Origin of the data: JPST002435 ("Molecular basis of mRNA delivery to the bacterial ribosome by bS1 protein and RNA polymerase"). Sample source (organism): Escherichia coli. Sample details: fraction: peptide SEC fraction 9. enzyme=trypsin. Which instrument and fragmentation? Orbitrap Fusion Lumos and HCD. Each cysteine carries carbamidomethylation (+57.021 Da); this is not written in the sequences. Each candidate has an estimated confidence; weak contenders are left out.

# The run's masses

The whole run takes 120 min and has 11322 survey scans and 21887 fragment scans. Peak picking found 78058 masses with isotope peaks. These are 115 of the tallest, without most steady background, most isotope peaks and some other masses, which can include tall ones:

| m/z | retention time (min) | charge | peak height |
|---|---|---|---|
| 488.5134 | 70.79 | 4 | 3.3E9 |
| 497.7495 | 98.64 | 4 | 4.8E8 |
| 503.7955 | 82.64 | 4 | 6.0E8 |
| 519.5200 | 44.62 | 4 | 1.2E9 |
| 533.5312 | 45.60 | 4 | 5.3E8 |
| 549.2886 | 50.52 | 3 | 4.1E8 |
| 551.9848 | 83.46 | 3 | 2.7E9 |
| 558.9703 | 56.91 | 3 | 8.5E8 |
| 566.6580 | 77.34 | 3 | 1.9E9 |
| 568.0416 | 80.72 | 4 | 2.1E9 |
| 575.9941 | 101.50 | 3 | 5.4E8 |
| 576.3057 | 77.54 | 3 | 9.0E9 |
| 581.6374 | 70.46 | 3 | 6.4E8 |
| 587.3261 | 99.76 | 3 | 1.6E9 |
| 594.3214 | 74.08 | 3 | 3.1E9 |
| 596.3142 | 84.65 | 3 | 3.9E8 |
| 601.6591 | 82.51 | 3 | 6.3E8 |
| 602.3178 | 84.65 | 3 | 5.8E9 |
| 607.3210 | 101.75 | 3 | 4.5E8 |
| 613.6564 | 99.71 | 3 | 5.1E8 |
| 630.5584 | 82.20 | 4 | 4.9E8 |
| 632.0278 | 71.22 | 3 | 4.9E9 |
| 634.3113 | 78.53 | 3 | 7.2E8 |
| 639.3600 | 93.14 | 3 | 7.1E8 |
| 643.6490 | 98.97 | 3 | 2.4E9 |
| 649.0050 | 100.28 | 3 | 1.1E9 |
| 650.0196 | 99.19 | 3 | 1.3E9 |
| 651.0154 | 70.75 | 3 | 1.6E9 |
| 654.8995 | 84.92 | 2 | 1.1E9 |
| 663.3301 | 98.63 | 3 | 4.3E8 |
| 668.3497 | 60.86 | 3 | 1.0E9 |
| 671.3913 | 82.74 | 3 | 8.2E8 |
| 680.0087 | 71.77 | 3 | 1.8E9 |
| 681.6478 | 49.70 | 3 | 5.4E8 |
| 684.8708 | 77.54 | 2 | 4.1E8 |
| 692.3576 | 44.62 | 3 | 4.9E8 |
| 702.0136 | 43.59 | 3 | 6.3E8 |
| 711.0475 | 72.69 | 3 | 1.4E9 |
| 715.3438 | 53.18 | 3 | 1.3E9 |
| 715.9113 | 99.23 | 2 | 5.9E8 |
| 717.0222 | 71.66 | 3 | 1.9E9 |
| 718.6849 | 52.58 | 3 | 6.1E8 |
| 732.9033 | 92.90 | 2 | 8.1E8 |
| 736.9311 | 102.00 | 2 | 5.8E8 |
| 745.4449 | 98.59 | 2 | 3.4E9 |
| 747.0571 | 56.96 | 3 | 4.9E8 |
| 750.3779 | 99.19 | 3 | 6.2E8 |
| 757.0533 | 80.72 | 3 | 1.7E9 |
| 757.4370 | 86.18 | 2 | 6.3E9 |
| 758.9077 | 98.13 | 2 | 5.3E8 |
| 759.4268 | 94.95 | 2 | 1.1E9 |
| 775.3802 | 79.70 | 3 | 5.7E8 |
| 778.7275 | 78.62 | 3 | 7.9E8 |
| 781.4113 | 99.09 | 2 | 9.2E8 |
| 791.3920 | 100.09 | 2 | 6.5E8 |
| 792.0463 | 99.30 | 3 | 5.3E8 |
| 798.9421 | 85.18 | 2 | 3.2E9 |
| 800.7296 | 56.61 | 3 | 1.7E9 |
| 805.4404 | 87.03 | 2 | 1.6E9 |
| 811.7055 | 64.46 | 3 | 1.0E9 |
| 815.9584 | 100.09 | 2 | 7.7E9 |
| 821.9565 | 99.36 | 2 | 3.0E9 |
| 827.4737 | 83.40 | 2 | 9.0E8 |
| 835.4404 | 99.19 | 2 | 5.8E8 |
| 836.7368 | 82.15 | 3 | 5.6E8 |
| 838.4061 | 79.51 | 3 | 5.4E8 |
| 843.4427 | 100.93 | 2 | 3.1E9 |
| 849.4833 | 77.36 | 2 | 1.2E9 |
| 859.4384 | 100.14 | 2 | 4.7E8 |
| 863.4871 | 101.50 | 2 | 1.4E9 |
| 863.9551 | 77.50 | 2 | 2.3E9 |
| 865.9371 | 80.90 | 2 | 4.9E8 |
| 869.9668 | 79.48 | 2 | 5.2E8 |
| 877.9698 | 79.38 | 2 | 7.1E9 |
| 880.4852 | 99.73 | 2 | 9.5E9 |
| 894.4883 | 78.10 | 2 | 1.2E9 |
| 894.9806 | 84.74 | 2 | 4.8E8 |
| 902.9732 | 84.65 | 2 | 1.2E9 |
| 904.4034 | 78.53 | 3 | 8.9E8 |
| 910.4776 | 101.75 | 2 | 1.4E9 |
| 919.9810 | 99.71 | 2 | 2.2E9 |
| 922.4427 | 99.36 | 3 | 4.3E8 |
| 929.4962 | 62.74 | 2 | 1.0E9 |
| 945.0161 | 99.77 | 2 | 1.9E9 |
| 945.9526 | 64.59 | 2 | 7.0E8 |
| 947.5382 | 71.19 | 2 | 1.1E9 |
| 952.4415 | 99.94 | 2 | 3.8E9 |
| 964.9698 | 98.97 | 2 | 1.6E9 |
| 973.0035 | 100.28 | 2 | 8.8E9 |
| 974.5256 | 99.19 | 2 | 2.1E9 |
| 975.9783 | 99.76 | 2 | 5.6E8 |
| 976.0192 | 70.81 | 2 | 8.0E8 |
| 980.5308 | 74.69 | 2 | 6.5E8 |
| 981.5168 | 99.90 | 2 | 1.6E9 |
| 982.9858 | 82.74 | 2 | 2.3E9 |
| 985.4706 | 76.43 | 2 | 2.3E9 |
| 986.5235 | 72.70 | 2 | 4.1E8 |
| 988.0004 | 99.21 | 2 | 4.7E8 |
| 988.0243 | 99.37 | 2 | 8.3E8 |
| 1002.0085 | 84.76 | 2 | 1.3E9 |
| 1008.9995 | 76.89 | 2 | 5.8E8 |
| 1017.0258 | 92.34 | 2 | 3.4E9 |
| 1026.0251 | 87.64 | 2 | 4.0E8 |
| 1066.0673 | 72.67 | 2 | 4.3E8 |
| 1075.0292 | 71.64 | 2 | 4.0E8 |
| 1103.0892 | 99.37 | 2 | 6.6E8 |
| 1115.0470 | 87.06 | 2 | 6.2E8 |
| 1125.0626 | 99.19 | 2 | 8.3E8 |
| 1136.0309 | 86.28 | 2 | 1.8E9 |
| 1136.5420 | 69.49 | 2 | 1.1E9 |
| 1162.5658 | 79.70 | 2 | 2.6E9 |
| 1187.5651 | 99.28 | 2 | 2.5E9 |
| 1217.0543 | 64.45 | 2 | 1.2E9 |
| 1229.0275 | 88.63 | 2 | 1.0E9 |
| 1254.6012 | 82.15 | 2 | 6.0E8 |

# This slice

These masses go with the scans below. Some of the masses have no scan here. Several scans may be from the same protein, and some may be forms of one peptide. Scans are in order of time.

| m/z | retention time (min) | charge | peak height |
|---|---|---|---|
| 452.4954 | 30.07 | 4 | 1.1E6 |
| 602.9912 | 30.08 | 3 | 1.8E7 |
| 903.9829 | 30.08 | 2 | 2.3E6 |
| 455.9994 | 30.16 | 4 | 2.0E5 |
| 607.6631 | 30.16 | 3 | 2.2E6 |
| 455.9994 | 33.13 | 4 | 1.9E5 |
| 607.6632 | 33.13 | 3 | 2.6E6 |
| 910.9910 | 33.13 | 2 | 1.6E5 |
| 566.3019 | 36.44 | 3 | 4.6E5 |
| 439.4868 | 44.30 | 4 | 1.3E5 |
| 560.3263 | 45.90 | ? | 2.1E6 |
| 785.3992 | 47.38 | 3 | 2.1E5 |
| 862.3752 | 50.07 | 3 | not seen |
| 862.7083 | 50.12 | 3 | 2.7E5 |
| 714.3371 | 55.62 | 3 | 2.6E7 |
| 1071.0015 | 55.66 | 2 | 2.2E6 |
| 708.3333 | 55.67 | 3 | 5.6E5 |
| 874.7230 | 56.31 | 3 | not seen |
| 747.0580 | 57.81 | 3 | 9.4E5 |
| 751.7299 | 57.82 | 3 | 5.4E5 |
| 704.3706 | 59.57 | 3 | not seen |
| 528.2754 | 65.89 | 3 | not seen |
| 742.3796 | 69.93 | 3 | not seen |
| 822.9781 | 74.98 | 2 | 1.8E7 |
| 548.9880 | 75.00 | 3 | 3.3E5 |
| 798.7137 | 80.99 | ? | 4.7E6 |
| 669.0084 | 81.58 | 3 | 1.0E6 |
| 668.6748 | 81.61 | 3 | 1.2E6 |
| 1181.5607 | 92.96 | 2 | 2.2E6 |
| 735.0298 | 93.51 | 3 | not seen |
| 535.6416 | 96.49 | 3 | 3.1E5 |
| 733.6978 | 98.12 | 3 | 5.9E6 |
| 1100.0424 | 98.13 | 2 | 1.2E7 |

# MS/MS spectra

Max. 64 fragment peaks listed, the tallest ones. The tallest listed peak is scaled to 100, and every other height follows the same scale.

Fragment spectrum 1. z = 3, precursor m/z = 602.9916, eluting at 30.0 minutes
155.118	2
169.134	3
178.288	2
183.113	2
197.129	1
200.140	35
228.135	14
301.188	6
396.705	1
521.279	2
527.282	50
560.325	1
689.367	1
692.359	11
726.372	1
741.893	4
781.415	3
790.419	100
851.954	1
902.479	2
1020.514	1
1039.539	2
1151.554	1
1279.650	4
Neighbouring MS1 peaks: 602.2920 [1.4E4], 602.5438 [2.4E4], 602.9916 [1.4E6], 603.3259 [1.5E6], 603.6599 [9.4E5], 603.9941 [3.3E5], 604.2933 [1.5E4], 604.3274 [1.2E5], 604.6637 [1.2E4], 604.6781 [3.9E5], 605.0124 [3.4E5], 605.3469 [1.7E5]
Fragment annotation: 301.188: y3 | 560.325: y5 | 689.367: y6 | 902.479: y8 | 1039.539: y9 | 692.359: y13++ | 741.893: y14++ | 790.419: y15++ | 527.282: y15+++ | 228.135: b2 | 781.415: y15-H2O++ | 200.140: a2 | 169.134: internal-PV-CO | 197.129: internal-PV
Proposed sequence: NIPVGSTVHNVEMKPGK, probability 99%
Protein: Large ribosomal subunit protein uL2 (rplB, P60424)

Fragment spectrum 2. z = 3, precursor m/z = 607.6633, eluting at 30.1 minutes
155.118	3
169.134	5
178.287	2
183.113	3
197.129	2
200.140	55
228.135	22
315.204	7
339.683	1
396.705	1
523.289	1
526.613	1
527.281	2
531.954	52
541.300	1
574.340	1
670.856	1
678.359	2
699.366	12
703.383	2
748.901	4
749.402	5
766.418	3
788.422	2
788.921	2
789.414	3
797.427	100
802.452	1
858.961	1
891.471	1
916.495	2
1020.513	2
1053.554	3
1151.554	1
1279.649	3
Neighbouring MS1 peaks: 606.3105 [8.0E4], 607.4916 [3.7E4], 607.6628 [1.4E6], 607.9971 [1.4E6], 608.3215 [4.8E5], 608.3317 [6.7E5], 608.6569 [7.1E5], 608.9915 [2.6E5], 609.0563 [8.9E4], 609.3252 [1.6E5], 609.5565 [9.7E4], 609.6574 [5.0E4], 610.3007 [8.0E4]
Against scan 1, this peptide measures about 14.02 Da heavier. Shared peaks include scan 1's b2. Shifted by that mass: that scan's y3 to 315.204, y5 to 574.340, y6 to 703.383, y8 to 916.495, y9 to 1053.554.
Fragment annotation: 315.204: y3 | 574.340: y5 | 703.383: y6 | 802.452: y7 | 916.495: y8 | 1053.554: y9 | 527.281: y9++ | 670.856: y12++ | 699.366: y13++ | 748.901: y14++ | 797.427: y15++ | 531.954: y15+++ | 228.135: b2 | 788.422: y15-H2O++ | 788.921: y15-NH3++ | 200.140: a2 | 169.134: internal-PV-CO | 197.129: internal-PV | 541.300: internal-PVGSTV | 749.402: y14++ M+1
Proposed sequence: NIPVGSTVHNVEMKPGK[Methyl], probability 60%; or NIPVGSTVHNVEMK[Methyl]PGK, probability 5%
These differ only in where the modification sits.
Protein: Large ribosomal subunit protein uL2 (rplB, P60424), if the peptide is right

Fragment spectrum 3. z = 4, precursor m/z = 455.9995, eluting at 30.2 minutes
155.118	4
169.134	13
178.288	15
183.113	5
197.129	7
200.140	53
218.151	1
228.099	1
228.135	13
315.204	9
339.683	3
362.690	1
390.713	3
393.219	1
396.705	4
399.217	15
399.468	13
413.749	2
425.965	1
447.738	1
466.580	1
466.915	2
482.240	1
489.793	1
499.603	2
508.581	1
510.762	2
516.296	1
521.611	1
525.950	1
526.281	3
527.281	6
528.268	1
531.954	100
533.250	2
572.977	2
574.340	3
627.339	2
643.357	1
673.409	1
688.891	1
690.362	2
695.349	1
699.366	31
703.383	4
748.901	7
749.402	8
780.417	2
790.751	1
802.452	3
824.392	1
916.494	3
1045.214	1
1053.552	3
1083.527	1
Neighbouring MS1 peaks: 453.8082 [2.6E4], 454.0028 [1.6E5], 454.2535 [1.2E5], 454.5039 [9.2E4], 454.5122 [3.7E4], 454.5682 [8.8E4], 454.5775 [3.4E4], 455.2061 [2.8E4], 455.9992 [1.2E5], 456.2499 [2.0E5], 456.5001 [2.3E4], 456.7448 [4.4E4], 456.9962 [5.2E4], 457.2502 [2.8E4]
Fragment annotation: nothing assigned
Proposed sequence: not identified

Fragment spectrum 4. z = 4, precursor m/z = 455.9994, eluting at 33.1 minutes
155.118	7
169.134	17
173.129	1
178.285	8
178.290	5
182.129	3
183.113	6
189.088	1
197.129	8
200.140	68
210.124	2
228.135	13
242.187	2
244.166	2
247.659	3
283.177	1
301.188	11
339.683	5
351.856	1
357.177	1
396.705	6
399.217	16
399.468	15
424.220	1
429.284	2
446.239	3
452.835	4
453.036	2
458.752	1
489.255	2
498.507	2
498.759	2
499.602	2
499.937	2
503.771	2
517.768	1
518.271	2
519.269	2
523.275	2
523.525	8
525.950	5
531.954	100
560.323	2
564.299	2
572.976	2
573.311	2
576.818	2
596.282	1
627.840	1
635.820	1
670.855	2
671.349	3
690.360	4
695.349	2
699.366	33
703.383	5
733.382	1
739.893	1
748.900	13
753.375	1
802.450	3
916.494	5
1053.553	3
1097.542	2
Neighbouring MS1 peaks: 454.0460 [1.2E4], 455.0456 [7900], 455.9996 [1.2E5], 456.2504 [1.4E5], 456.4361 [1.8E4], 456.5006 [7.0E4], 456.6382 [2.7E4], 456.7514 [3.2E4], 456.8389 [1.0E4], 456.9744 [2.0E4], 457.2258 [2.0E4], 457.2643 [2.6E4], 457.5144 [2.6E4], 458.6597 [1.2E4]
Compared with scan 1, this peptide measures about 14.02 Da heavier. Shared peaks include scan 1's b2, y3 and y5. Shifted by that mass, divided by the ion's charge: scan 1's y6 to 703.383, y8 to 916.494, y9 to 1053.553, y13++ to 699.366, y14++ to 748.900.
Fragment annotation: 301.188: y3 | 429.284: y4 | 560.323: y5 | 703.383: y6 | 802.450: y7 | 916.494: y8 | 458.752: y8++ | 1053.553: y9 | 351.856: y9+++ | 576.818: y10++ | 670.855: y12++ | 699.366: y13++ | 748.900: y14++ | 499.602: y14+++ | 531.954: y15+++ | 399.217: y15++++ | 228.135: b2 | 283.177: y3-H2O | 518.271: y9-H2O++ | 690.360: y13-H2O++ | 739.893: y14-H2O++ | 210.124: b2-H2O | 200.140: a2 | 169.134: internal-PV-CO | 189.088: internal-ST | 197.129: internal-PV | 357.177: internal-NVE[Methyl] | 399.468: y15++++ M+1 | 499.937: y14+++ M+1
Proposed sequence: NIPVGSTVHNVE[Methyl]MKPGK, probability 90%
Protein: Large ribosomal subunit protein uL2 (rplB, P60424)

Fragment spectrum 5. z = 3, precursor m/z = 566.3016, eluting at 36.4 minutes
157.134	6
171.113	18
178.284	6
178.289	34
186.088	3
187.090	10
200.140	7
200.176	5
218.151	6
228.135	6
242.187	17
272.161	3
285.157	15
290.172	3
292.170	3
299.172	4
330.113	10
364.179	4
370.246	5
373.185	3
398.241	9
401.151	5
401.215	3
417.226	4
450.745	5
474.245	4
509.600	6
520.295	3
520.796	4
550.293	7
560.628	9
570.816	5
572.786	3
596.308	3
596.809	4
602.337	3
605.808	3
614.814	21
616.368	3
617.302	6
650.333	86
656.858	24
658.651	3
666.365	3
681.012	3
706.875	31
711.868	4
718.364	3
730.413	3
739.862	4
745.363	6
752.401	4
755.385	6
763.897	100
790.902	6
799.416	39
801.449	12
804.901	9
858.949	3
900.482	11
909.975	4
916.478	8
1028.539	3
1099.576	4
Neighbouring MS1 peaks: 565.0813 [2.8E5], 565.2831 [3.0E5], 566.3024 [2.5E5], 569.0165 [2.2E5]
Fragment annotation: 290.172: y2 | 900.482: y7 | 450.745: y7++ | 1028.539: y8 | 1099.576: y9 | 550.293: y9++ | 614.814: y10++ | 650.333: y11++ | 706.875: y12++ | 763.897: y13++ | 509.600: y13+++ | 799.416: y14++ | 171.113: b2 | 285.157: b3 | 398.241: b4 | 272.161: y2-H2O | 605.808: y10-H2O++ | 755.385: y13-NH3++ | 790.902: y14-NH3++ | 370.246: a4 | 560.628: precursor-NH3+++ | 186.088: internal-AN | 200.140: internal-NL-CO | 228.135: internal-NL | 299.172: internal-ANL
Proposed sequence: VANLAEAQPDREIE[Methyl]K, probability 85%
Protein: Glycine--tRNA ligase beta subunit (glyS, P00961)

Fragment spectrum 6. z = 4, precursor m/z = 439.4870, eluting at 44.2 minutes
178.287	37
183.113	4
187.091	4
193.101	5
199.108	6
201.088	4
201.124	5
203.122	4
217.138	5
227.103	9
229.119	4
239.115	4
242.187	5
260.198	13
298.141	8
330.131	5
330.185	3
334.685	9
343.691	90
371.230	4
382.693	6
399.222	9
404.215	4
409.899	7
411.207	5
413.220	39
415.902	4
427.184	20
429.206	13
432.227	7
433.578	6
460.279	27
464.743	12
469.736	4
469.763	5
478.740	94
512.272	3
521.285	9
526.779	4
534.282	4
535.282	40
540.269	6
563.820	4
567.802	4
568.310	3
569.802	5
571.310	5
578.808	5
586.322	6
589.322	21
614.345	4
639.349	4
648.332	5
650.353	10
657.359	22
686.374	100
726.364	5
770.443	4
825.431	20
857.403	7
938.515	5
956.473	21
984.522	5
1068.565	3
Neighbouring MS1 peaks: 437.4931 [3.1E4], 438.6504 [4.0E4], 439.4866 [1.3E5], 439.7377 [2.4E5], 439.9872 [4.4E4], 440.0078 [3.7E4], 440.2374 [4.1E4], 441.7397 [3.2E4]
Fragment annotation: 260.198: y2 | 460.279: y4 | 589.322: y5 | 686.374: y6 | 343.691: y6++ | 726.364: b6 | 825.431: b7 | 413.220: b7++ | 956.473: b8 | 478.740: b8++ | 535.282: b9++ | 648.332: b11++ | 242.187: y2-H2O | 371.230: y3-H2O | 571.310: y5-H2O | 334.685: y6-H2O++ | 404.215: b7-H2O++ | 469.736: b8-H2O++ | 183.113: internal-TV-H2O | 199.108: internal-PE-CO | 201.088: internal-EA | 201.124: internal-TV | 227.103: internal-PE | 229.119: internal-VE | 239.115: internal-HT | 298.141: internal-PEA | 330.131: internal-EAE | 427.184: internal-PEAE | 540.269: internal-PEAEI
Proposed sequence: MKHTVEVMIPEAEIK, probability 99%
Protein: Hypoxanthine phosphoribosyltransferase (hpt, P0A9M2)

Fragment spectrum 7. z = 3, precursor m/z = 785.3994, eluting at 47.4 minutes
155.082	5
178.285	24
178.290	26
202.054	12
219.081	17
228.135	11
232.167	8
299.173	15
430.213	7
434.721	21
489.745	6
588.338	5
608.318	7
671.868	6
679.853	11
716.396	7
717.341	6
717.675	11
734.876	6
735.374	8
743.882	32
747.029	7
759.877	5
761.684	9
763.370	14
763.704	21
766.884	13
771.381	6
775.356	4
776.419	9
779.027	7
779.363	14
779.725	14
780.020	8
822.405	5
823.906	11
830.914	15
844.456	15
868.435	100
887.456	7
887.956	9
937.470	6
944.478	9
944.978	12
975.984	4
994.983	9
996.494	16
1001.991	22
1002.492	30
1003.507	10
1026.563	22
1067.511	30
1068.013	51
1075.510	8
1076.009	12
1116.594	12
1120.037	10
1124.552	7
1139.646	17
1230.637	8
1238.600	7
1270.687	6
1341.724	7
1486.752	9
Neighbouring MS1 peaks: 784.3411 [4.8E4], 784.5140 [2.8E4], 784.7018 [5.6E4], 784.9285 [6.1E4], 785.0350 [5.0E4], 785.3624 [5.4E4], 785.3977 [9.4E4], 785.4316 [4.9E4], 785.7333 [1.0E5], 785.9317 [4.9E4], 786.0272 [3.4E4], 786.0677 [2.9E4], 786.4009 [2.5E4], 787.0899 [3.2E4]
Fragment annotation: 608.318: y5 | 771.381: y6 | 868.435: y7 | 434.721: y7++ | 996.494: y8 | 1124.552: y9 | 1238.600: y10 | 1003.507: b11 | 1116.594: b12 | 1230.637: b13 | 679.853: b14++ | 1486.752: b15 | 743.882: b15++ | 975.984: b19++ | 489.745: y8-H2O++ | 734.876: b15-H2O++ | 735.374: b15-NH3++ | 779.725: precursor-NH3+++
Proposed sequence: GKGTVSTESGVLNQQPYGFNTR[Methyl], probability 35%
Protein: Peroxiredoxin OsmC (osmC, P0C0L2), if the peptide is right

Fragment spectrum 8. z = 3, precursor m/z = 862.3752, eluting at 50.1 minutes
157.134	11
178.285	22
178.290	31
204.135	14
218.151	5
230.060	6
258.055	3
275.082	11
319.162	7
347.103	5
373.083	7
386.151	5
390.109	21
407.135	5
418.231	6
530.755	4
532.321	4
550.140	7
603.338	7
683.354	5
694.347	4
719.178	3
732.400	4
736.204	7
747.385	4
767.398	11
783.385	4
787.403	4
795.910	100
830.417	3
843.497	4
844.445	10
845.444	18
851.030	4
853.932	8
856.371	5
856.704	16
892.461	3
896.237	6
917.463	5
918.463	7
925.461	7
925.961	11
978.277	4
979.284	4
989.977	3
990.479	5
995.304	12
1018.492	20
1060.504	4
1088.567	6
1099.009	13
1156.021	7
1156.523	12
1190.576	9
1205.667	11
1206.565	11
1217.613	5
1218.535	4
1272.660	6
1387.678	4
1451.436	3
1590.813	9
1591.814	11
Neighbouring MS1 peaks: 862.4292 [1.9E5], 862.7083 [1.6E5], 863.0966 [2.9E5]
Fragment annotation: 204.135: y2 | 319.162: y3 | 418.231: y4 | 843.497: y8 | 1205.667: y11 | 603.338: y11++ | 683.354: y12++ | 747.385: y13++ | 1590.813: y14 | 795.910: y14++ | 845.444: y15++ | 925.461: y16++ | 989.977: y17++ | 1018.492: y18++ | 1156.021: y20++ | 275.082: b2 | 390.109: b3 | 550.140: b4 | 736.204: b6 | 896.237: b7 | 995.304: b8 | 787.403: y14-NH3++ | 258.055: b2-NH3 | 373.083: b3-NH3 | 719.178: b6-NH3 | 978.277: b8-NH3 | 856.371: precursor-H2O+++ | 856.704: precursor-NH3+++ | 347.103: internal-CGE | 386.151: internal-PQC | 925.961: y16++ M+1 | 979.284: b8-NH3 M+1 | 990.479: y17++ M+1 | 1156.523: y20++ M+1 | 1591.814: y14 M+1
Proposed sequence: CNDCGECVPQCPHQALQIVDGK, probability 99%
Protein: Putative glycyl-radical enzyme activating enzyme YjjW (yjjW, P39409)

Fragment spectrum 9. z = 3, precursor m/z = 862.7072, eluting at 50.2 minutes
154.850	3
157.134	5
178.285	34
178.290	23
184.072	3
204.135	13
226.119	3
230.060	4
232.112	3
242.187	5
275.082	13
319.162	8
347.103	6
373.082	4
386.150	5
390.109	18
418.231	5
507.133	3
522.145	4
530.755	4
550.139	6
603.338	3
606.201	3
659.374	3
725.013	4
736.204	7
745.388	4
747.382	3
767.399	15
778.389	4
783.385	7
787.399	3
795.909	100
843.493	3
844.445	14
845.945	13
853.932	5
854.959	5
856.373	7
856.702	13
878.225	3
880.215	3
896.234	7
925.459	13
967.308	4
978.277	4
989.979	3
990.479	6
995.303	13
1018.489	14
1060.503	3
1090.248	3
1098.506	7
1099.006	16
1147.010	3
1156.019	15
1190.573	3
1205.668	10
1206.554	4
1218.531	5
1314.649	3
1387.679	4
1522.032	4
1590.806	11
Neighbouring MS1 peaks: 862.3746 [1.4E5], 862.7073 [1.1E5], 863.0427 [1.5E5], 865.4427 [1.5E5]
Fragment annotation: 204.135: y2 | 319.162: y3 | 418.231: y4 | 659.374: y6 | 843.493: y8 | 1205.668: y11 | 603.338: y11++ | 747.382: y13++ | 1590.806: y14 | 795.909: y14++ | 925.459: y16++ | 989.979: y17++ | 1018.489: y18++ | 1098.506: y19++ | 1156.019: y20++ | 275.082: b2 | 390.109: b3 | 550.139: b4 | 736.204: b6 | 896.234: b7 | 995.303: b8 | 787.399: y14-NH3++ | 1147.010: y20-H2O++ | 373.082: b3-NH3 | 878.225: b7-H2O | 978.277: b8-NH3 | 522.145: a4 | 967.308: a8 | 856.373: precursor-H2O+++ | 856.702: precursor-NH3+++ | 226.119: internal-PQ | 347.103: internal-CGE | 386.150: internal-PQC | 507.133: internal-CGEC | 990.479: y17++ M+1 | 1099.006: y19++ M+1
Proposed sequence: CNDCGECVPQCPHQALQIVDGK selected as M+1, probability 99%
Protein: Putative glycyl-radical enzyme activating enzyme YjjW (yjjW, P39409)

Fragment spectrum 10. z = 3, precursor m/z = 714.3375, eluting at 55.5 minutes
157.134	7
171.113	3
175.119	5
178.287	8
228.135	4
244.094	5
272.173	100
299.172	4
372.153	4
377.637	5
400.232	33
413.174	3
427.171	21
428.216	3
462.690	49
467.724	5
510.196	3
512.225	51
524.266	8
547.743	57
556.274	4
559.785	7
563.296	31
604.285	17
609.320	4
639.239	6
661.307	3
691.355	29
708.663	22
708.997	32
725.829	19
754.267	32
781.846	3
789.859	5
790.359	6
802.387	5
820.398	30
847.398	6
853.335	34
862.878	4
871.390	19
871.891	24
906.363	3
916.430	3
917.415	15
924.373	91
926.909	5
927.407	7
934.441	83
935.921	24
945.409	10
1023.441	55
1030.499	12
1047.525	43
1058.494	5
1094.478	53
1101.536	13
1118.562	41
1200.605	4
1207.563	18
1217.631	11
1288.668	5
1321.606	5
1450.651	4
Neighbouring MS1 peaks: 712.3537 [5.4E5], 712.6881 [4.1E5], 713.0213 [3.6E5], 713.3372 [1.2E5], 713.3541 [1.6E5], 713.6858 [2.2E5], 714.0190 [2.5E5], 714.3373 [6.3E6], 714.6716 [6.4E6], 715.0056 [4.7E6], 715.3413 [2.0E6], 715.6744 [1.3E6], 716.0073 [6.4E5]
Fragment annotation: 175.119: y1 | 272.173: y2 | 400.232: y3 | 563.296: y4 | 691.355: y5 | 820.398: y6 | 934.441: y7 | 467.724: y7++ | 1047.525: y8 | 524.266: y8++ | 1118.562: y9 | 559.785: y9++ | 1217.631: y10 | 609.320: y10++ | 1288.668: y11 | 510.196: b5 | 639.239: b6 | 754.267: b7 | 377.637: b7++ | 853.335: b8 | 427.171: b8++ | 924.373: b9 | 462.690: b9++ | 1023.441: b10 | 512.225: b10++ | 1094.478: b11 | 547.743: b11++ | 1207.563: b12 | 604.285: b12++ | 1321.606: b13 | 661.307: b13++ | 1450.651: b14 | 725.829: b14++ | 789.859: b15++ | 871.390: b16++ | 802.387: y6-H2O | 917.415: y7-NH3 | 1030.499: y8-NH3 | 1101.536: y9-NH3 | 1200.605: y10-NH3 | 906.363: b9-H2O | 862.878: b16-NH3++ | 926.909: b17-NH3++ | 708.663: precursor-NH3+++ | 171.113: internal-VA | 228.135: internal-LN | 244.094: internal-NE | 299.172: internal-ALN | 372.153: internal-NEQ | 428.216: internal-ALNE | 708.997: precursor-NH3+++ M+1 | 790.359: b15++ M+1 | 871.891: b16++ M+1 | 927.407: b17-NH3++ M+1
Proposed sequence: HDGEAEDVAVALNEQYQPR, probability 99%
Protein: Glycine--tRNA ligase beta subunit (glyS, P00961)

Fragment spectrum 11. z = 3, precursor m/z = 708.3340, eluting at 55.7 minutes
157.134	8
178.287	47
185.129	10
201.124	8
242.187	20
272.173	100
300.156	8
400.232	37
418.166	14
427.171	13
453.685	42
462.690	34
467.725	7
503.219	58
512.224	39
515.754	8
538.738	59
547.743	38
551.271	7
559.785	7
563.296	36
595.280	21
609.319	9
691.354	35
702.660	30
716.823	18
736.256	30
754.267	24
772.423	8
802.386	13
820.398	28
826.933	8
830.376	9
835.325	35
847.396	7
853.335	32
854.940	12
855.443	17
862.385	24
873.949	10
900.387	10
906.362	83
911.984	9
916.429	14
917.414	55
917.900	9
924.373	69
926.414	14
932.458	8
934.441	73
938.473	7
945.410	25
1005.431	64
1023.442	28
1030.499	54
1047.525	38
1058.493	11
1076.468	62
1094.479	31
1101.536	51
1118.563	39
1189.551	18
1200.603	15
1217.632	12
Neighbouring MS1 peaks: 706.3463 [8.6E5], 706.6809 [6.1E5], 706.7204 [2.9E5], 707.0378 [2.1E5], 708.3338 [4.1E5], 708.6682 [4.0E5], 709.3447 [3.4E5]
Fragment annotation: nothing assigned
Proposed sequence: unknown

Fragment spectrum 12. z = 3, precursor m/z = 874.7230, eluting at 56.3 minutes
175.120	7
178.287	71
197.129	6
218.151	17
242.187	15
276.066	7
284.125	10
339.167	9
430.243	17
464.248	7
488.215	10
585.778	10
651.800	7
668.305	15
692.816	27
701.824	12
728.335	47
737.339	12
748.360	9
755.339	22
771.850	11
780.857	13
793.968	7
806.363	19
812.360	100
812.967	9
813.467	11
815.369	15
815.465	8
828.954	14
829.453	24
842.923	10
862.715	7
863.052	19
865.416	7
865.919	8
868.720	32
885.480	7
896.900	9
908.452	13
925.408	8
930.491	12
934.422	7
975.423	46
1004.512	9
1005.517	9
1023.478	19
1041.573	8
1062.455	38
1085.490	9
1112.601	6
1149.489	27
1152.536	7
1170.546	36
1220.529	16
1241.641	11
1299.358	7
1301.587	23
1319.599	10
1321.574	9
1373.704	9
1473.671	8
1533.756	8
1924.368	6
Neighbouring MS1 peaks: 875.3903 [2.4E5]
Fragment annotation: 175.120: y1 | 464.248: y4 | 668.305: y6 | 755.339: y7 | 812.360: y8 | 975.423: y9 | 488.215: y9++ | 1062.455: y10 | 1149.489: y11 | 1220.529: y12 | 1321.574: y13 | 908.452: b8 | 1023.478: b9 | 1170.546: b10 | 585.778: b10++ | 1301.587: b11 | 701.824: b12++ | 1473.671: b13 | 737.339: b13++ | 780.857: b14++ | 934.422: b17++ | 748.360: y8-CH4SO | 1085.490: y11-CH4SO | 339.167: b3-H2O | 1152.536: b10-H2O | 692.816: b12-H2O++ | 728.335: b13-H2O++ | 771.850: b14-H2O++ | 815.369: b15-H2O++ | 896.900: b16-H2O++ | 925.408: b17-H2O++ | 868.720: precursor-H2O+++
Proposed sequence: EVQVSHEVDFMTASSYGSGM[Oxidation]STTR, probability 99%
Protein: Hypoxanthine phosphoribosyltransferase (hpt, P0A9M2)

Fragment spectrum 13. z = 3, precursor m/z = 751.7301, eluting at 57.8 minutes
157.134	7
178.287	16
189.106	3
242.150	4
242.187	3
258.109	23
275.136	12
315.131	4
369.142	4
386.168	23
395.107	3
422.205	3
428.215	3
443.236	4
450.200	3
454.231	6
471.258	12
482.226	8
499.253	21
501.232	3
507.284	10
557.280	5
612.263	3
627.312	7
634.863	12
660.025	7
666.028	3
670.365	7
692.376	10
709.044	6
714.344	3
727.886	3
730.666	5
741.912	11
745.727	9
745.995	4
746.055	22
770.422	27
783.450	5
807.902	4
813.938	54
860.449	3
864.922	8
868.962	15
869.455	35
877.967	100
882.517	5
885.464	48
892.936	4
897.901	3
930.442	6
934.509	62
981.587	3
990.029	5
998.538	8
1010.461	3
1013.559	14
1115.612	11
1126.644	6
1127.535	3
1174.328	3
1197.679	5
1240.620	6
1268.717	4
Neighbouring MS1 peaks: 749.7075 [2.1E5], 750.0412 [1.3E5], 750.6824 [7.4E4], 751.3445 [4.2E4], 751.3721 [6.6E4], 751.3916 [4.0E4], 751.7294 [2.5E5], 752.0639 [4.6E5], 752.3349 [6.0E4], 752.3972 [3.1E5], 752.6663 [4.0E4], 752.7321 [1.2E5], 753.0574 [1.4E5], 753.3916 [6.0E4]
Fragment annotation: nothing assigned
Proposed sequence: none found

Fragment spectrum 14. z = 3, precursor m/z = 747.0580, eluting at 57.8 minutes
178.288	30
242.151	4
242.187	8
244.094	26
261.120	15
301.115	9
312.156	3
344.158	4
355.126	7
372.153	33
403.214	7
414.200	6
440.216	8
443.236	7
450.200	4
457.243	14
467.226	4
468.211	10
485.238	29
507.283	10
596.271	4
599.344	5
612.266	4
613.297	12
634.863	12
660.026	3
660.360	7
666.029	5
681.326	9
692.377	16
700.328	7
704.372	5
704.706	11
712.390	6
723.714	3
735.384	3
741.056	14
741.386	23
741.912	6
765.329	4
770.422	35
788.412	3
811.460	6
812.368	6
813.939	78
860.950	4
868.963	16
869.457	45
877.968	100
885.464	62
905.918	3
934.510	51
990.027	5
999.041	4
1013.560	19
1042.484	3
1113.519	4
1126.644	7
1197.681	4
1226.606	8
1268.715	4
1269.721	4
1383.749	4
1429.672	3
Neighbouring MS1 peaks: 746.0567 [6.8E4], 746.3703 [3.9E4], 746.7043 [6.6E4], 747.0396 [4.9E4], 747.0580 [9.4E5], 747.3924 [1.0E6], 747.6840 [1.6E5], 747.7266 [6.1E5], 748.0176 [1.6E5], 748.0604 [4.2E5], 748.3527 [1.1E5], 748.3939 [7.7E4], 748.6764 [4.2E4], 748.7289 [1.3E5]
Fragment annotation: 403.214: y3 | 788.412: y7 | 885.464: y8 | 443.236: y8++ | 1013.560: y9 | 507.283: y9++ | 1126.644: y10 | 1197.681: y11 | 599.344: y11++ | 1268.715: y12 | 634.863: y12++ | 1383.749: y13 | 692.377: y13++ | 741.912: y14++ | 770.422: y15++ | 813.939: y16++ | 877.968: y17++ | 934.510: y18++ | 666.029: y19+++ | 704.372: y20+++ | 244.094: b3 | 372.153: b4 | 485.238: b5 | 613.297: b6 | 700.328: b7 | 1042.484: b11 | 1113.519: b12 | 1226.606: b13 | 868.963: y17-H2O++ | 869.457: y17-NH3++ | 990.027: y19-NH3++ | 355.126: b4-NH3 | 467.226: b5-H2O | 468.211: b5-NH3 | 596.271: b6-NH3 | 344.158: a4 | 457.243: a5 | 741.056: precursor-H2O+++ | 741.386: precursor-NH3+++ | 242.151: internal-QI | 242.187: internal-IK | 301.115: internal-GDQ | 414.200: internal-GDQI | 704.706: y20+++ M+1 | 1269.721: y12 M+1
Proposed sequence: AGDQIQSGVDAAIKPGNTLPMR, probability 99%
Protein: Large ribosomal subunit protein uL2 (rplB, P60424)

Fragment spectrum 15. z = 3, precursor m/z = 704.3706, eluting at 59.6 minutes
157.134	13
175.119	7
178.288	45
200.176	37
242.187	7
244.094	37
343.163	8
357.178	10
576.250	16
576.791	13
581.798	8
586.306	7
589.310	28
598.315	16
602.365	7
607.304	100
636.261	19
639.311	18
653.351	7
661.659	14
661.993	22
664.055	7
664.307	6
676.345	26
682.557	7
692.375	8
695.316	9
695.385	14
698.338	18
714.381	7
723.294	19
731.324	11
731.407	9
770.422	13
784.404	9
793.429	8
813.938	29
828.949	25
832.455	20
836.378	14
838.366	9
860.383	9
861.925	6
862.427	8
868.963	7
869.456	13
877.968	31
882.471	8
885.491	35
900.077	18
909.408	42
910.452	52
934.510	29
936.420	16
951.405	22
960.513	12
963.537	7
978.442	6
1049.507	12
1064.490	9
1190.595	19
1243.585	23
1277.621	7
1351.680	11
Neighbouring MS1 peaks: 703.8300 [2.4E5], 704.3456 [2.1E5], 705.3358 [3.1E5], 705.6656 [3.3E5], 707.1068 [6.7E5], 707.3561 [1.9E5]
Compared with scan 14, the neutral mass is about 128.06 Da lighter. Shared peaks include scan 14's y13++, y15++, y16++, y17++ and y18++. Shifted by that mass: that scan's b4 to 244.094 (b2 here), b5 to 357.178 (b3 here).
Fragment annotation: 175.119: y1 | 692.375: y13++ | 770.422: y15++ | 813.938: y16++ | 877.968: y17++ | 934.510: y18++ | 244.094: b2 | 357.178: b3 | 868.963: y17-H2O++ | 869.456: y17-NH3++ | 653.351: b13-H2O++
Proposed sequence: DQIQSGVDAAIKPGNTLPMR, probability 90%
Protein: Large ribosomal subunit protein uL2 (rplB, P60424)

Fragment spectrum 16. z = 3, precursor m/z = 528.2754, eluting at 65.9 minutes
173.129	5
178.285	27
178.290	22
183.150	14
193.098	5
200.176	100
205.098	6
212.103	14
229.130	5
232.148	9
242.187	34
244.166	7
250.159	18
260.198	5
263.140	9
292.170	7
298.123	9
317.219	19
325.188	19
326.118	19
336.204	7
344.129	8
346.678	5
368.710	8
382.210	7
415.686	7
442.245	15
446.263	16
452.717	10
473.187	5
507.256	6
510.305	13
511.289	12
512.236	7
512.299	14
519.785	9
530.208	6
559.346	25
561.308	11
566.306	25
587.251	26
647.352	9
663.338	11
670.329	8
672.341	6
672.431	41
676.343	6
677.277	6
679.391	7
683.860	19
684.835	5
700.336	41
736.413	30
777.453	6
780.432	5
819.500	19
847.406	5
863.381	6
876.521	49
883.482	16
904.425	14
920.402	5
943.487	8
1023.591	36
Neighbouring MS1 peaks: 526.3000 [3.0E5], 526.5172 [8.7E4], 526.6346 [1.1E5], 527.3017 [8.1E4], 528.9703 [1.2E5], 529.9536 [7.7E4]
Fragment annotation: 244.166: y2 | 566.306: y5 | 679.391: y6 | 736.413: y7 | 368.710: y7++ | 883.482: y8 | 442.245: y8++ | 587.251: b6 | 700.336: b7 | 847.406: b8 | 904.425: b9 | 670.329: b13++ | 672.341: a7 | 325.188: internal-T[Dehydrated]LAG
Proposed sequence: M[Oxidation]DT[Dehydrated]LAGIFGIGQHPK, probability 20%; or M[Oxidation]D[Dehydrated]TLAGIFGIGQHPK, probability 20%
These differ only in where the modification sits.
Protein: Glycine--tRNA ligase beta subunit (glyS, P00961), if the peptide is right

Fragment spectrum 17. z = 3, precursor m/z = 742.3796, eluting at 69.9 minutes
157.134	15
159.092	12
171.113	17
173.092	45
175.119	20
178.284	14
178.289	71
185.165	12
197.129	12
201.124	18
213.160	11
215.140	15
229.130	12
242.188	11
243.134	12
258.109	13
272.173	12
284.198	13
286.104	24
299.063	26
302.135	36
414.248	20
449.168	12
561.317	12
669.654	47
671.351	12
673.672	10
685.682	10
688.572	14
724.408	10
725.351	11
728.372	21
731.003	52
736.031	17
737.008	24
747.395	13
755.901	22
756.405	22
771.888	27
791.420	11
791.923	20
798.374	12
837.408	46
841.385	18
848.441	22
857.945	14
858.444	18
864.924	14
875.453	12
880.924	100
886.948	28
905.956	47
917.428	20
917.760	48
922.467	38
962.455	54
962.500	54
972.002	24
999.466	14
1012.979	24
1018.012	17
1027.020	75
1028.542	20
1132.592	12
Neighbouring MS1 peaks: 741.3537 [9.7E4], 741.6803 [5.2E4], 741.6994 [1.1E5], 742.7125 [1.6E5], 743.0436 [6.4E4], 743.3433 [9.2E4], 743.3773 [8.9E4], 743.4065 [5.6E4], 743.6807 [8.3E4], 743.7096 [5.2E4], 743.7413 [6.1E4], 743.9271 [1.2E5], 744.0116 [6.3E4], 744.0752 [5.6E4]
Fragment annotation: 175.119: y1 | 272.173: y2 | 414.248: y4 | 561.317: y5 | 747.395: y6 | 875.453: y7 | 1132.592: y10 | 755.901: y14++ | 791.420: y15++ | 848.441: y16++ | 905.956: y17++ | 962.500: y18++ | 1027.020: y19++ | 173.092: b2 | 302.135: b3 | 1018.012: y19-H2O++ | 159.092: immonium W | 756.405: y14++ M+1 | 791.923: y15++ M+1
Proposed sequence: TAELDNAGLAHGTVQWFAAPR, probability 99%
Protein: Glycine--tRNA ligase beta subunit (glyS, P00961)

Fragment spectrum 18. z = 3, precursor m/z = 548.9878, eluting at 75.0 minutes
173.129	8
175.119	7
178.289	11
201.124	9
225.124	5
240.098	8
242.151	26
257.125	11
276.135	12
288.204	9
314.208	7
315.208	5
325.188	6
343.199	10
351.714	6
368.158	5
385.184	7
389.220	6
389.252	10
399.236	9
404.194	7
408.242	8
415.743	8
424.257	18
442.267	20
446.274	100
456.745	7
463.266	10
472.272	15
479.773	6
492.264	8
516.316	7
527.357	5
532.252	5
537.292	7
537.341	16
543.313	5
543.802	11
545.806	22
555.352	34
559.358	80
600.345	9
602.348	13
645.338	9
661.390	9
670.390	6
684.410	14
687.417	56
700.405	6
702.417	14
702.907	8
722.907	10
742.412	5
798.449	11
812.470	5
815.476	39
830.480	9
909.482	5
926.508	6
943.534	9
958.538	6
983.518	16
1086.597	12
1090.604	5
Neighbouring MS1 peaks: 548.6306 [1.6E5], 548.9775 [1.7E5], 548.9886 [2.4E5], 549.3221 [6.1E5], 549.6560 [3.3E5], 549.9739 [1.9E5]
Fragment annotation: 175.119: y1 | 288.204: y2 | 389.252: y3 | 446.274: y4 | 559.358: y5 | 687.417: y6 | 815.476: y7 | 408.242: y7++ | 943.534: y8 | 472.272: y8++ | 1090.604: y9 | 545.806: y9++ | 602.348: y10++ | 242.151: b2 | 343.199: b3 | 442.267: b4 | 555.352: b5 | 702.417: b6 | 830.480: b7 | 958.538: b8 | 1086.597: b9 | 670.390: y6-NH3 | 798.449: y7-NH3 | 399.236: y7-H2O++ | 926.508: y8-NH3 | 463.266: y8-H2O++ | 537.292: y9-NH3++ | 225.124: b2-NH3 | 325.188: b3-H2O | 424.257: b4-H2O | 537.341: b5-H2O | 684.410: b6-H2O | 812.470: b7-H2O | 527.357: a5 | 543.313: precursor-NH3+++ | 173.129: internal-TV-CO | 201.124: internal-TV | 257.125: internal-QQ | 276.135: internal-FQ | 314.208: internal-TVL | 385.184: internal-QQQ | 389.220: internal-LFQ | 404.194: internal-FQQ | 532.252: internal-FQQQ
Proposed sequence: LQTVLFQQQLGTLR, probability 99%
Protein: Glycine--tRNA ligase beta subunit (glyS, P00961)

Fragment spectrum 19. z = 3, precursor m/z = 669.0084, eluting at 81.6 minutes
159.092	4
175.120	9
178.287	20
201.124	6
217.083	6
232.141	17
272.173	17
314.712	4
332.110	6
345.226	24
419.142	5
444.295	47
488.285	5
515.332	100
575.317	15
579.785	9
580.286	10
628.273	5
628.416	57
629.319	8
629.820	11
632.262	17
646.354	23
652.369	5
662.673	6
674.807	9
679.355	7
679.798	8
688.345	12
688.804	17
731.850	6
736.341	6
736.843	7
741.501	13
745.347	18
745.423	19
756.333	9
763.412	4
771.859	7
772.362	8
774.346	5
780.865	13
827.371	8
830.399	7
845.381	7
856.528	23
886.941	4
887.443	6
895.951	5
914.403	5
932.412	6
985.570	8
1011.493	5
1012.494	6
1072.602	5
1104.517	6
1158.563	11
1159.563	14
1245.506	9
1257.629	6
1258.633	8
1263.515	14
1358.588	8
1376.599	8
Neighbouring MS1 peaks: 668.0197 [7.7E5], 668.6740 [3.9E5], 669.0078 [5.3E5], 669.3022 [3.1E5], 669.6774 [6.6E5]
Fragment annotation: 175.120: y1 | 232.141: y2 | 345.226: y3 | 444.295: y4 | 515.332: y5 | 628.416: y6 | 314.712: y6++ | 741.501: y7 | 856.528: y8 | 985.570: y9 | 1072.602: y10 | 217.083: b2 | 332.110: b3 | 774.346: b7 | 845.381: b8 | 932.412: b9 | 1263.515: b12 | 632.262: b12++ | 1376.599: b13 | 688.804: b13++ | 745.347: b14++ | 780.865: b15++ | 830.399: b16++ | 886.941: b17++ | 628.273: b5-H2O | 756.333: b7-H2O | 827.371: b8-H2O | 914.403: b9-H2O | 1245.506: b12-H2O | 1358.588: b13-H2O | 679.798: b13-H2O++ | 736.341: b14-H2O++ | 771.859: b15-H2O++ | 662.673: precursor-H2O+++ | 419.142: internal-SSED | 159.092: immonium W | 736.843: b14-H2O++ M+1 | 772.362: b15-H2O++ M+1 | 887.443: b17++ M+1
Proposed sequence: ESDKWGAASSEDLLAVIGR selected as M+1, probability 99%
Protein: 7-carboxy-7-deazaguanine synthase (queE, P64555)

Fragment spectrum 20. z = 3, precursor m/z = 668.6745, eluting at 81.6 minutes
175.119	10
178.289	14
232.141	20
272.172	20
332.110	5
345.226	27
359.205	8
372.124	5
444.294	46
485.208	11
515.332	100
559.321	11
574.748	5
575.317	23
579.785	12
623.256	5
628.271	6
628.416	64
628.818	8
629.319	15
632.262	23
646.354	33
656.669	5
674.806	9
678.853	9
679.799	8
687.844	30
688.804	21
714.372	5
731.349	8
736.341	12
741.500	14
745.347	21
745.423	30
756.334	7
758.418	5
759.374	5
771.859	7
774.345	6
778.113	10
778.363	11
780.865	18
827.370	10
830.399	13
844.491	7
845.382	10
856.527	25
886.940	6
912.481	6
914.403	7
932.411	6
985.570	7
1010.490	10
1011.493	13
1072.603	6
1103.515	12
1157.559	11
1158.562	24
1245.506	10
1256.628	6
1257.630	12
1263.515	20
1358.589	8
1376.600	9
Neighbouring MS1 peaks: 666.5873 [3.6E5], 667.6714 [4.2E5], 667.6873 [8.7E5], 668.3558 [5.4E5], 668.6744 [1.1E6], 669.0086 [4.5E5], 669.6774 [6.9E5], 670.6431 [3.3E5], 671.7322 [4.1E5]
Fragment annotation: 175.119: y1 | 232.141: y2 | 345.226: y3 | 444.294: y4 | 515.332: y5 | 628.416: y6 | 741.500: y7 | 856.527: y8 | 985.570: y9 | 1072.603: y10 | 332.110: b3 | 774.345: b7 | 845.382: b8 | 932.411: b9 | 574.748: b11++ | 1263.515: b12 | 632.262: b12++ | 1376.600: b13 | 688.804: b13++ | 745.347: b14++ | 780.865: b15++ | 830.399: b16++ | 886.940: b17++ | 628.271: b5-H2O | 756.334: b7-H2O | 827.370: b8-H2O | 914.403: b9-H2O | 1245.506: b12-H2O | 623.256: b12-H2O++ | 1358.589: b13-H2O | 679.799: b13-H2O++ | 736.341: b14-H2O++ | 771.859: b15-H2O++
Proposed sequence: ESDKWGAASSEDLLAVIGR, probability 99%
Protein: 7-carboxy-7-deazaguanine synthase (queE, P64555)

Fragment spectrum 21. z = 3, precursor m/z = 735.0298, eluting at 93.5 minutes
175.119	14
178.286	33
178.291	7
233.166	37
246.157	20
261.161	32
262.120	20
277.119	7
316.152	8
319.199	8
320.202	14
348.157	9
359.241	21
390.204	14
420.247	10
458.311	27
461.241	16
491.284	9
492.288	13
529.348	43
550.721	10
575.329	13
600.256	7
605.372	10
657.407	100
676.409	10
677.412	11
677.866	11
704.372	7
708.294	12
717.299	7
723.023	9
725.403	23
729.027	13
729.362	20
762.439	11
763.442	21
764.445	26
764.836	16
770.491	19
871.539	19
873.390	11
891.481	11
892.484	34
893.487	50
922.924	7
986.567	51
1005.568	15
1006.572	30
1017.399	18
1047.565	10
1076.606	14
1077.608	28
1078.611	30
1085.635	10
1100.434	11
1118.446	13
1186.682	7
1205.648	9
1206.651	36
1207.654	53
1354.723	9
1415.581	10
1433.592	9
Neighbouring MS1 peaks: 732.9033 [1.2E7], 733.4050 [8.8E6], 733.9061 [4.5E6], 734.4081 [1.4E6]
Fragment annotation: 175.119: y1 | 246.157: y2 | 359.241: y3 | 458.311: y4 | 529.348: y5 | 657.407: y6 | 770.491: y7 | 871.539: y8 | 986.567: y9 | 1085.635: y10 | 1186.682: y11 | 262.120: b2 | 1017.399: b8 | 1118.446: b9 | 1433.592: b12 | 1100.434: b9-H2O | 1415.581: b12-H2O | 729.027: precursor-H2O+++ | 729.362: precursor-NH3+++ | 316.152: internal-TVD
Proposed sequence: AW[Trp->Kynurenin]YQDEGYTVDTIQAVLAR, probability 85%
Protein: Glycine--tRNA ligase beta subunit (glyS, P00961)

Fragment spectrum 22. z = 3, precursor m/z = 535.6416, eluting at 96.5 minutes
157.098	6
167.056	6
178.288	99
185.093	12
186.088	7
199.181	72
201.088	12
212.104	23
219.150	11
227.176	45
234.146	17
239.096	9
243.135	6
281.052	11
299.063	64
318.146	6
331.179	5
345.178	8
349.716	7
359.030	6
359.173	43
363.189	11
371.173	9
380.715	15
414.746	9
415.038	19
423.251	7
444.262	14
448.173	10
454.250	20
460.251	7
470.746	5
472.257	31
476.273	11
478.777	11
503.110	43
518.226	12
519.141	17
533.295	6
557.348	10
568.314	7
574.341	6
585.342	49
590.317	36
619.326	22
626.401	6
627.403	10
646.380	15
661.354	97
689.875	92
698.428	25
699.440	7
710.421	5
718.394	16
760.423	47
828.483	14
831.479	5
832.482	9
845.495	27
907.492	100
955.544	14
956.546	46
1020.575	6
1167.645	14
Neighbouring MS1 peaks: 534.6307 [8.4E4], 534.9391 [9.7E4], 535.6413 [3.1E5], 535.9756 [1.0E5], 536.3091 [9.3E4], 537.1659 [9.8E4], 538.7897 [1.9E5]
Fragment annotation: 234.146: y2 | 363.189: y3 | 476.273: y4 | 590.317: y5 | 661.354: y6 | 331.179: y6++ | 760.423: y7 | 380.715: y7++ | 907.492: y8 | 454.250: y8++ | 1020.575: y9 | 1167.645: y10 | 689.875: y12++ | 460.251: y12+++ | 227.176: b2 | 585.342: b5 | 698.428: b6 | 845.495: b7 | 345.178: y3-H2O | 568.314: b5-NH3 | 199.181: a2 | 557.348: a5 | 186.088: internal-AN | 212.104: internal-PN | 243.135: internal-IE | 359.173: internal-PNF | 472.257: internal-LPNF | 619.326: internal-PNFIF | 718.394: internal-PNFIFV
Proposed sequence: LLPNFIFVANIESK, probability 99%
Protein: Glycine--tRNA ligase beta subunit (glyS, P00961)

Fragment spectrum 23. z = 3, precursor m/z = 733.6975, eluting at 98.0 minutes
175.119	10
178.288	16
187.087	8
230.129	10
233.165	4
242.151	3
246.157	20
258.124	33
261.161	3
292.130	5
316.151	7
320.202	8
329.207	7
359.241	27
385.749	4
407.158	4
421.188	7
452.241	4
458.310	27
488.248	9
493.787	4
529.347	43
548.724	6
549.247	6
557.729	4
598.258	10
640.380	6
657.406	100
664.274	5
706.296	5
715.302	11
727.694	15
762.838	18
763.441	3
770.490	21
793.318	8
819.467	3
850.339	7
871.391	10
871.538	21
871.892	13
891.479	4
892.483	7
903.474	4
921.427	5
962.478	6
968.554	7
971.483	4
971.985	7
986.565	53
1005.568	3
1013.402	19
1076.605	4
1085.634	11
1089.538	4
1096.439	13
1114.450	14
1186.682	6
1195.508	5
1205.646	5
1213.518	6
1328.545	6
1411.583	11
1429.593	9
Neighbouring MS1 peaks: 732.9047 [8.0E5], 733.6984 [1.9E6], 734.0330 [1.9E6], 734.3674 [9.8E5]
Against scan 21, this peptide measures about 4.00 Da lighter. Recurring here: scan 21's y4, y5, y6, y7, y8, y9, y10 and y11. Moved by the same mass: that scan's b2 to 258.124, b8 to 1013.402, b9 to 1114.450, b12 to 1429.593.
Fragment annotation: 175.119: y1 | 246.157: y2 | 359.241: y3 | 458.310: y4 | 529.347: y5 | 657.406: y6 | 329.207: y6++ | 770.490: y7 | 385.749: y7++ | 871.538: y8 | 986.565: y9 | 493.787: y9++ | 1085.634: y10 | 1186.682: y11 | 971.483: y17++ | 258.124: b2 | 421.188: b3 | 549.247: b4 | 664.274: b5 | 793.318: b6 | 850.339: b7 | 1013.402: b8 | 1114.450: b9 | 1213.518: b10 | 1328.545: b11 | 1429.593: b12 | 640.380: y6-NH3 | 968.554: y9-H2O | 962.478: y17-H2O++ | 1096.439: b9-H2O | 1195.508: b10-H2O | 1411.583: b12-H2O | 230.129: a2 | 727.694: precursor-H2O+++ | 242.151: internal-IQ | 292.130: internal-YQ | 316.151: internal-TVD | 407.158: internal-YQD | 971.985: y17++ M+1
Proposed sequence: AWYQDEGYTVDTIQAVLAR, probability 99%
Protein: Glycine--tRNA ligase beta subunit (glyS, P00961)

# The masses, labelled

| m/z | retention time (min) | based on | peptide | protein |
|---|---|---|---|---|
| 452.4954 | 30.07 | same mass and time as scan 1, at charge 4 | NIPVGSTVHNVEMKPGK | rplB |
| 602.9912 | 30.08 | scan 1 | NIPVGSTVHNVEMKPGK | rplB |
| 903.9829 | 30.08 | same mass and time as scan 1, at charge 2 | NIPVGSTVHNVEMKPGK | rplB |
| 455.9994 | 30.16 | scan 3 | unknown | - |
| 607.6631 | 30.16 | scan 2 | NIPVGSTVHNVEMKPGK[Methyl] (uncertain) | rplB, if the peptide is right |
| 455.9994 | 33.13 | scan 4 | NIPVGSTVHNVE[Methyl]MKPGK | rplB |
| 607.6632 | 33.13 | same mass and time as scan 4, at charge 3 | NIPVGSTVHNVE[Methyl]MKPGK | rplB |
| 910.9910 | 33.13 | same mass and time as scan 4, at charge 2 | NIPVGSTVHNVE[Methyl]MKPGK | rplB |
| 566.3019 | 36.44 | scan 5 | VANLAEAQPDREIE[Methyl]K | glyS |
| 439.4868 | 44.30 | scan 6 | MKHTVEVMIPEAEIK | hpt |
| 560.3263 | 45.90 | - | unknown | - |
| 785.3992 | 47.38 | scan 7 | GKGTVSTESGVLNQQPYGFNTR[Methyl] (only a guess) | osmC, if the peptide is right |
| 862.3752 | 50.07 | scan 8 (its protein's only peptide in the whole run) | CNDCGECVPQCPHQALQIVDGK | yjjW (rests on one peptide) |
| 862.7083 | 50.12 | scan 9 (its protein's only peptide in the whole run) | CNDCGECVPQCPHQALQIVDGK selected as M+1 | yjjW (rests on one peptide) |
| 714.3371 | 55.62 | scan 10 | HDGEAEDVAVALNEQYQPR | glyS |
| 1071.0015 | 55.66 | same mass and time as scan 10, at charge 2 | HDGEAEDVAVALNEQYQPR | glyS |
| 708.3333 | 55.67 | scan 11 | unknown | - |
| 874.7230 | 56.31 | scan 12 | EVQVSHEVDFMTASSYGSGM[Oxidation]STTR | hpt |
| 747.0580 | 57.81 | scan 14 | AGDQIQSGVDAAIKPGNTLPMR | rplB |
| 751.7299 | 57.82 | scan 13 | unknown | - |
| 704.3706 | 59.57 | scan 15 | DQIQSGVDAAIKPGNTLPMR | rplB |
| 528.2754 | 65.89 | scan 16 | M[Oxidation]DT[Dehydrated]LAGIFGIGQHPK (only a guess) | glyS, if the peptide is right |
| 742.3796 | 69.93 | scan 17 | TAELDNAGLAHGTVQWFAAPR | glyS |
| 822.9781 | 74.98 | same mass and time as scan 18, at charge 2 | LQTVLFQQQLGTLR | glyS |
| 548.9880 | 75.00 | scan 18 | LQTVLFQQQLGTLR | glyS |
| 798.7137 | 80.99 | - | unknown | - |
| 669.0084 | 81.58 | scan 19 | ESDKWGAASSEDLLAVIGR selected as M+1 | queE |
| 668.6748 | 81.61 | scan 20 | ESDKWGAASSEDLLAVIGR | queE |
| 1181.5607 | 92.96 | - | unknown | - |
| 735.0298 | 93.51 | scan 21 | AW[Trp->Kynurenin]YQDEGYTVDTIQAVLAR | glyS |
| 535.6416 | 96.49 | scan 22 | LLPNFIFVANIESK | glyS |
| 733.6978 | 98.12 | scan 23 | AWYQDEGYTVDTIQAVLAR | glyS |
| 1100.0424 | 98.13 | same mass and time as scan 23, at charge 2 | AWYQDEGYTVDTIQAVLAR | glyS |

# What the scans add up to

- Scans 1, 4, 14 and 15: 3 peptides of Large ribosomal subunit protein uL2 (rplB, P60424). These scans cover residues 112-150 of its 273 residues. Scan 2 may belong here too.
- Scans 5, 10, 17, 18, 21, 22 and 23: 6 peptides of Glycine--tRNA ligase beta subunit (glyS, P00961). These scans cover residues 32-52, 58-72, 297-310, 349-362, 419-437 and 534-552 of its 689 residues. Scan 16 may belong here too.
- Scans 6 and 12: 2 peptides of Hypoxanthine phosphoribosyltransferase (hpt, P0A9M2). These scans cover residues 1-15 and 55-78 of its 178 residues.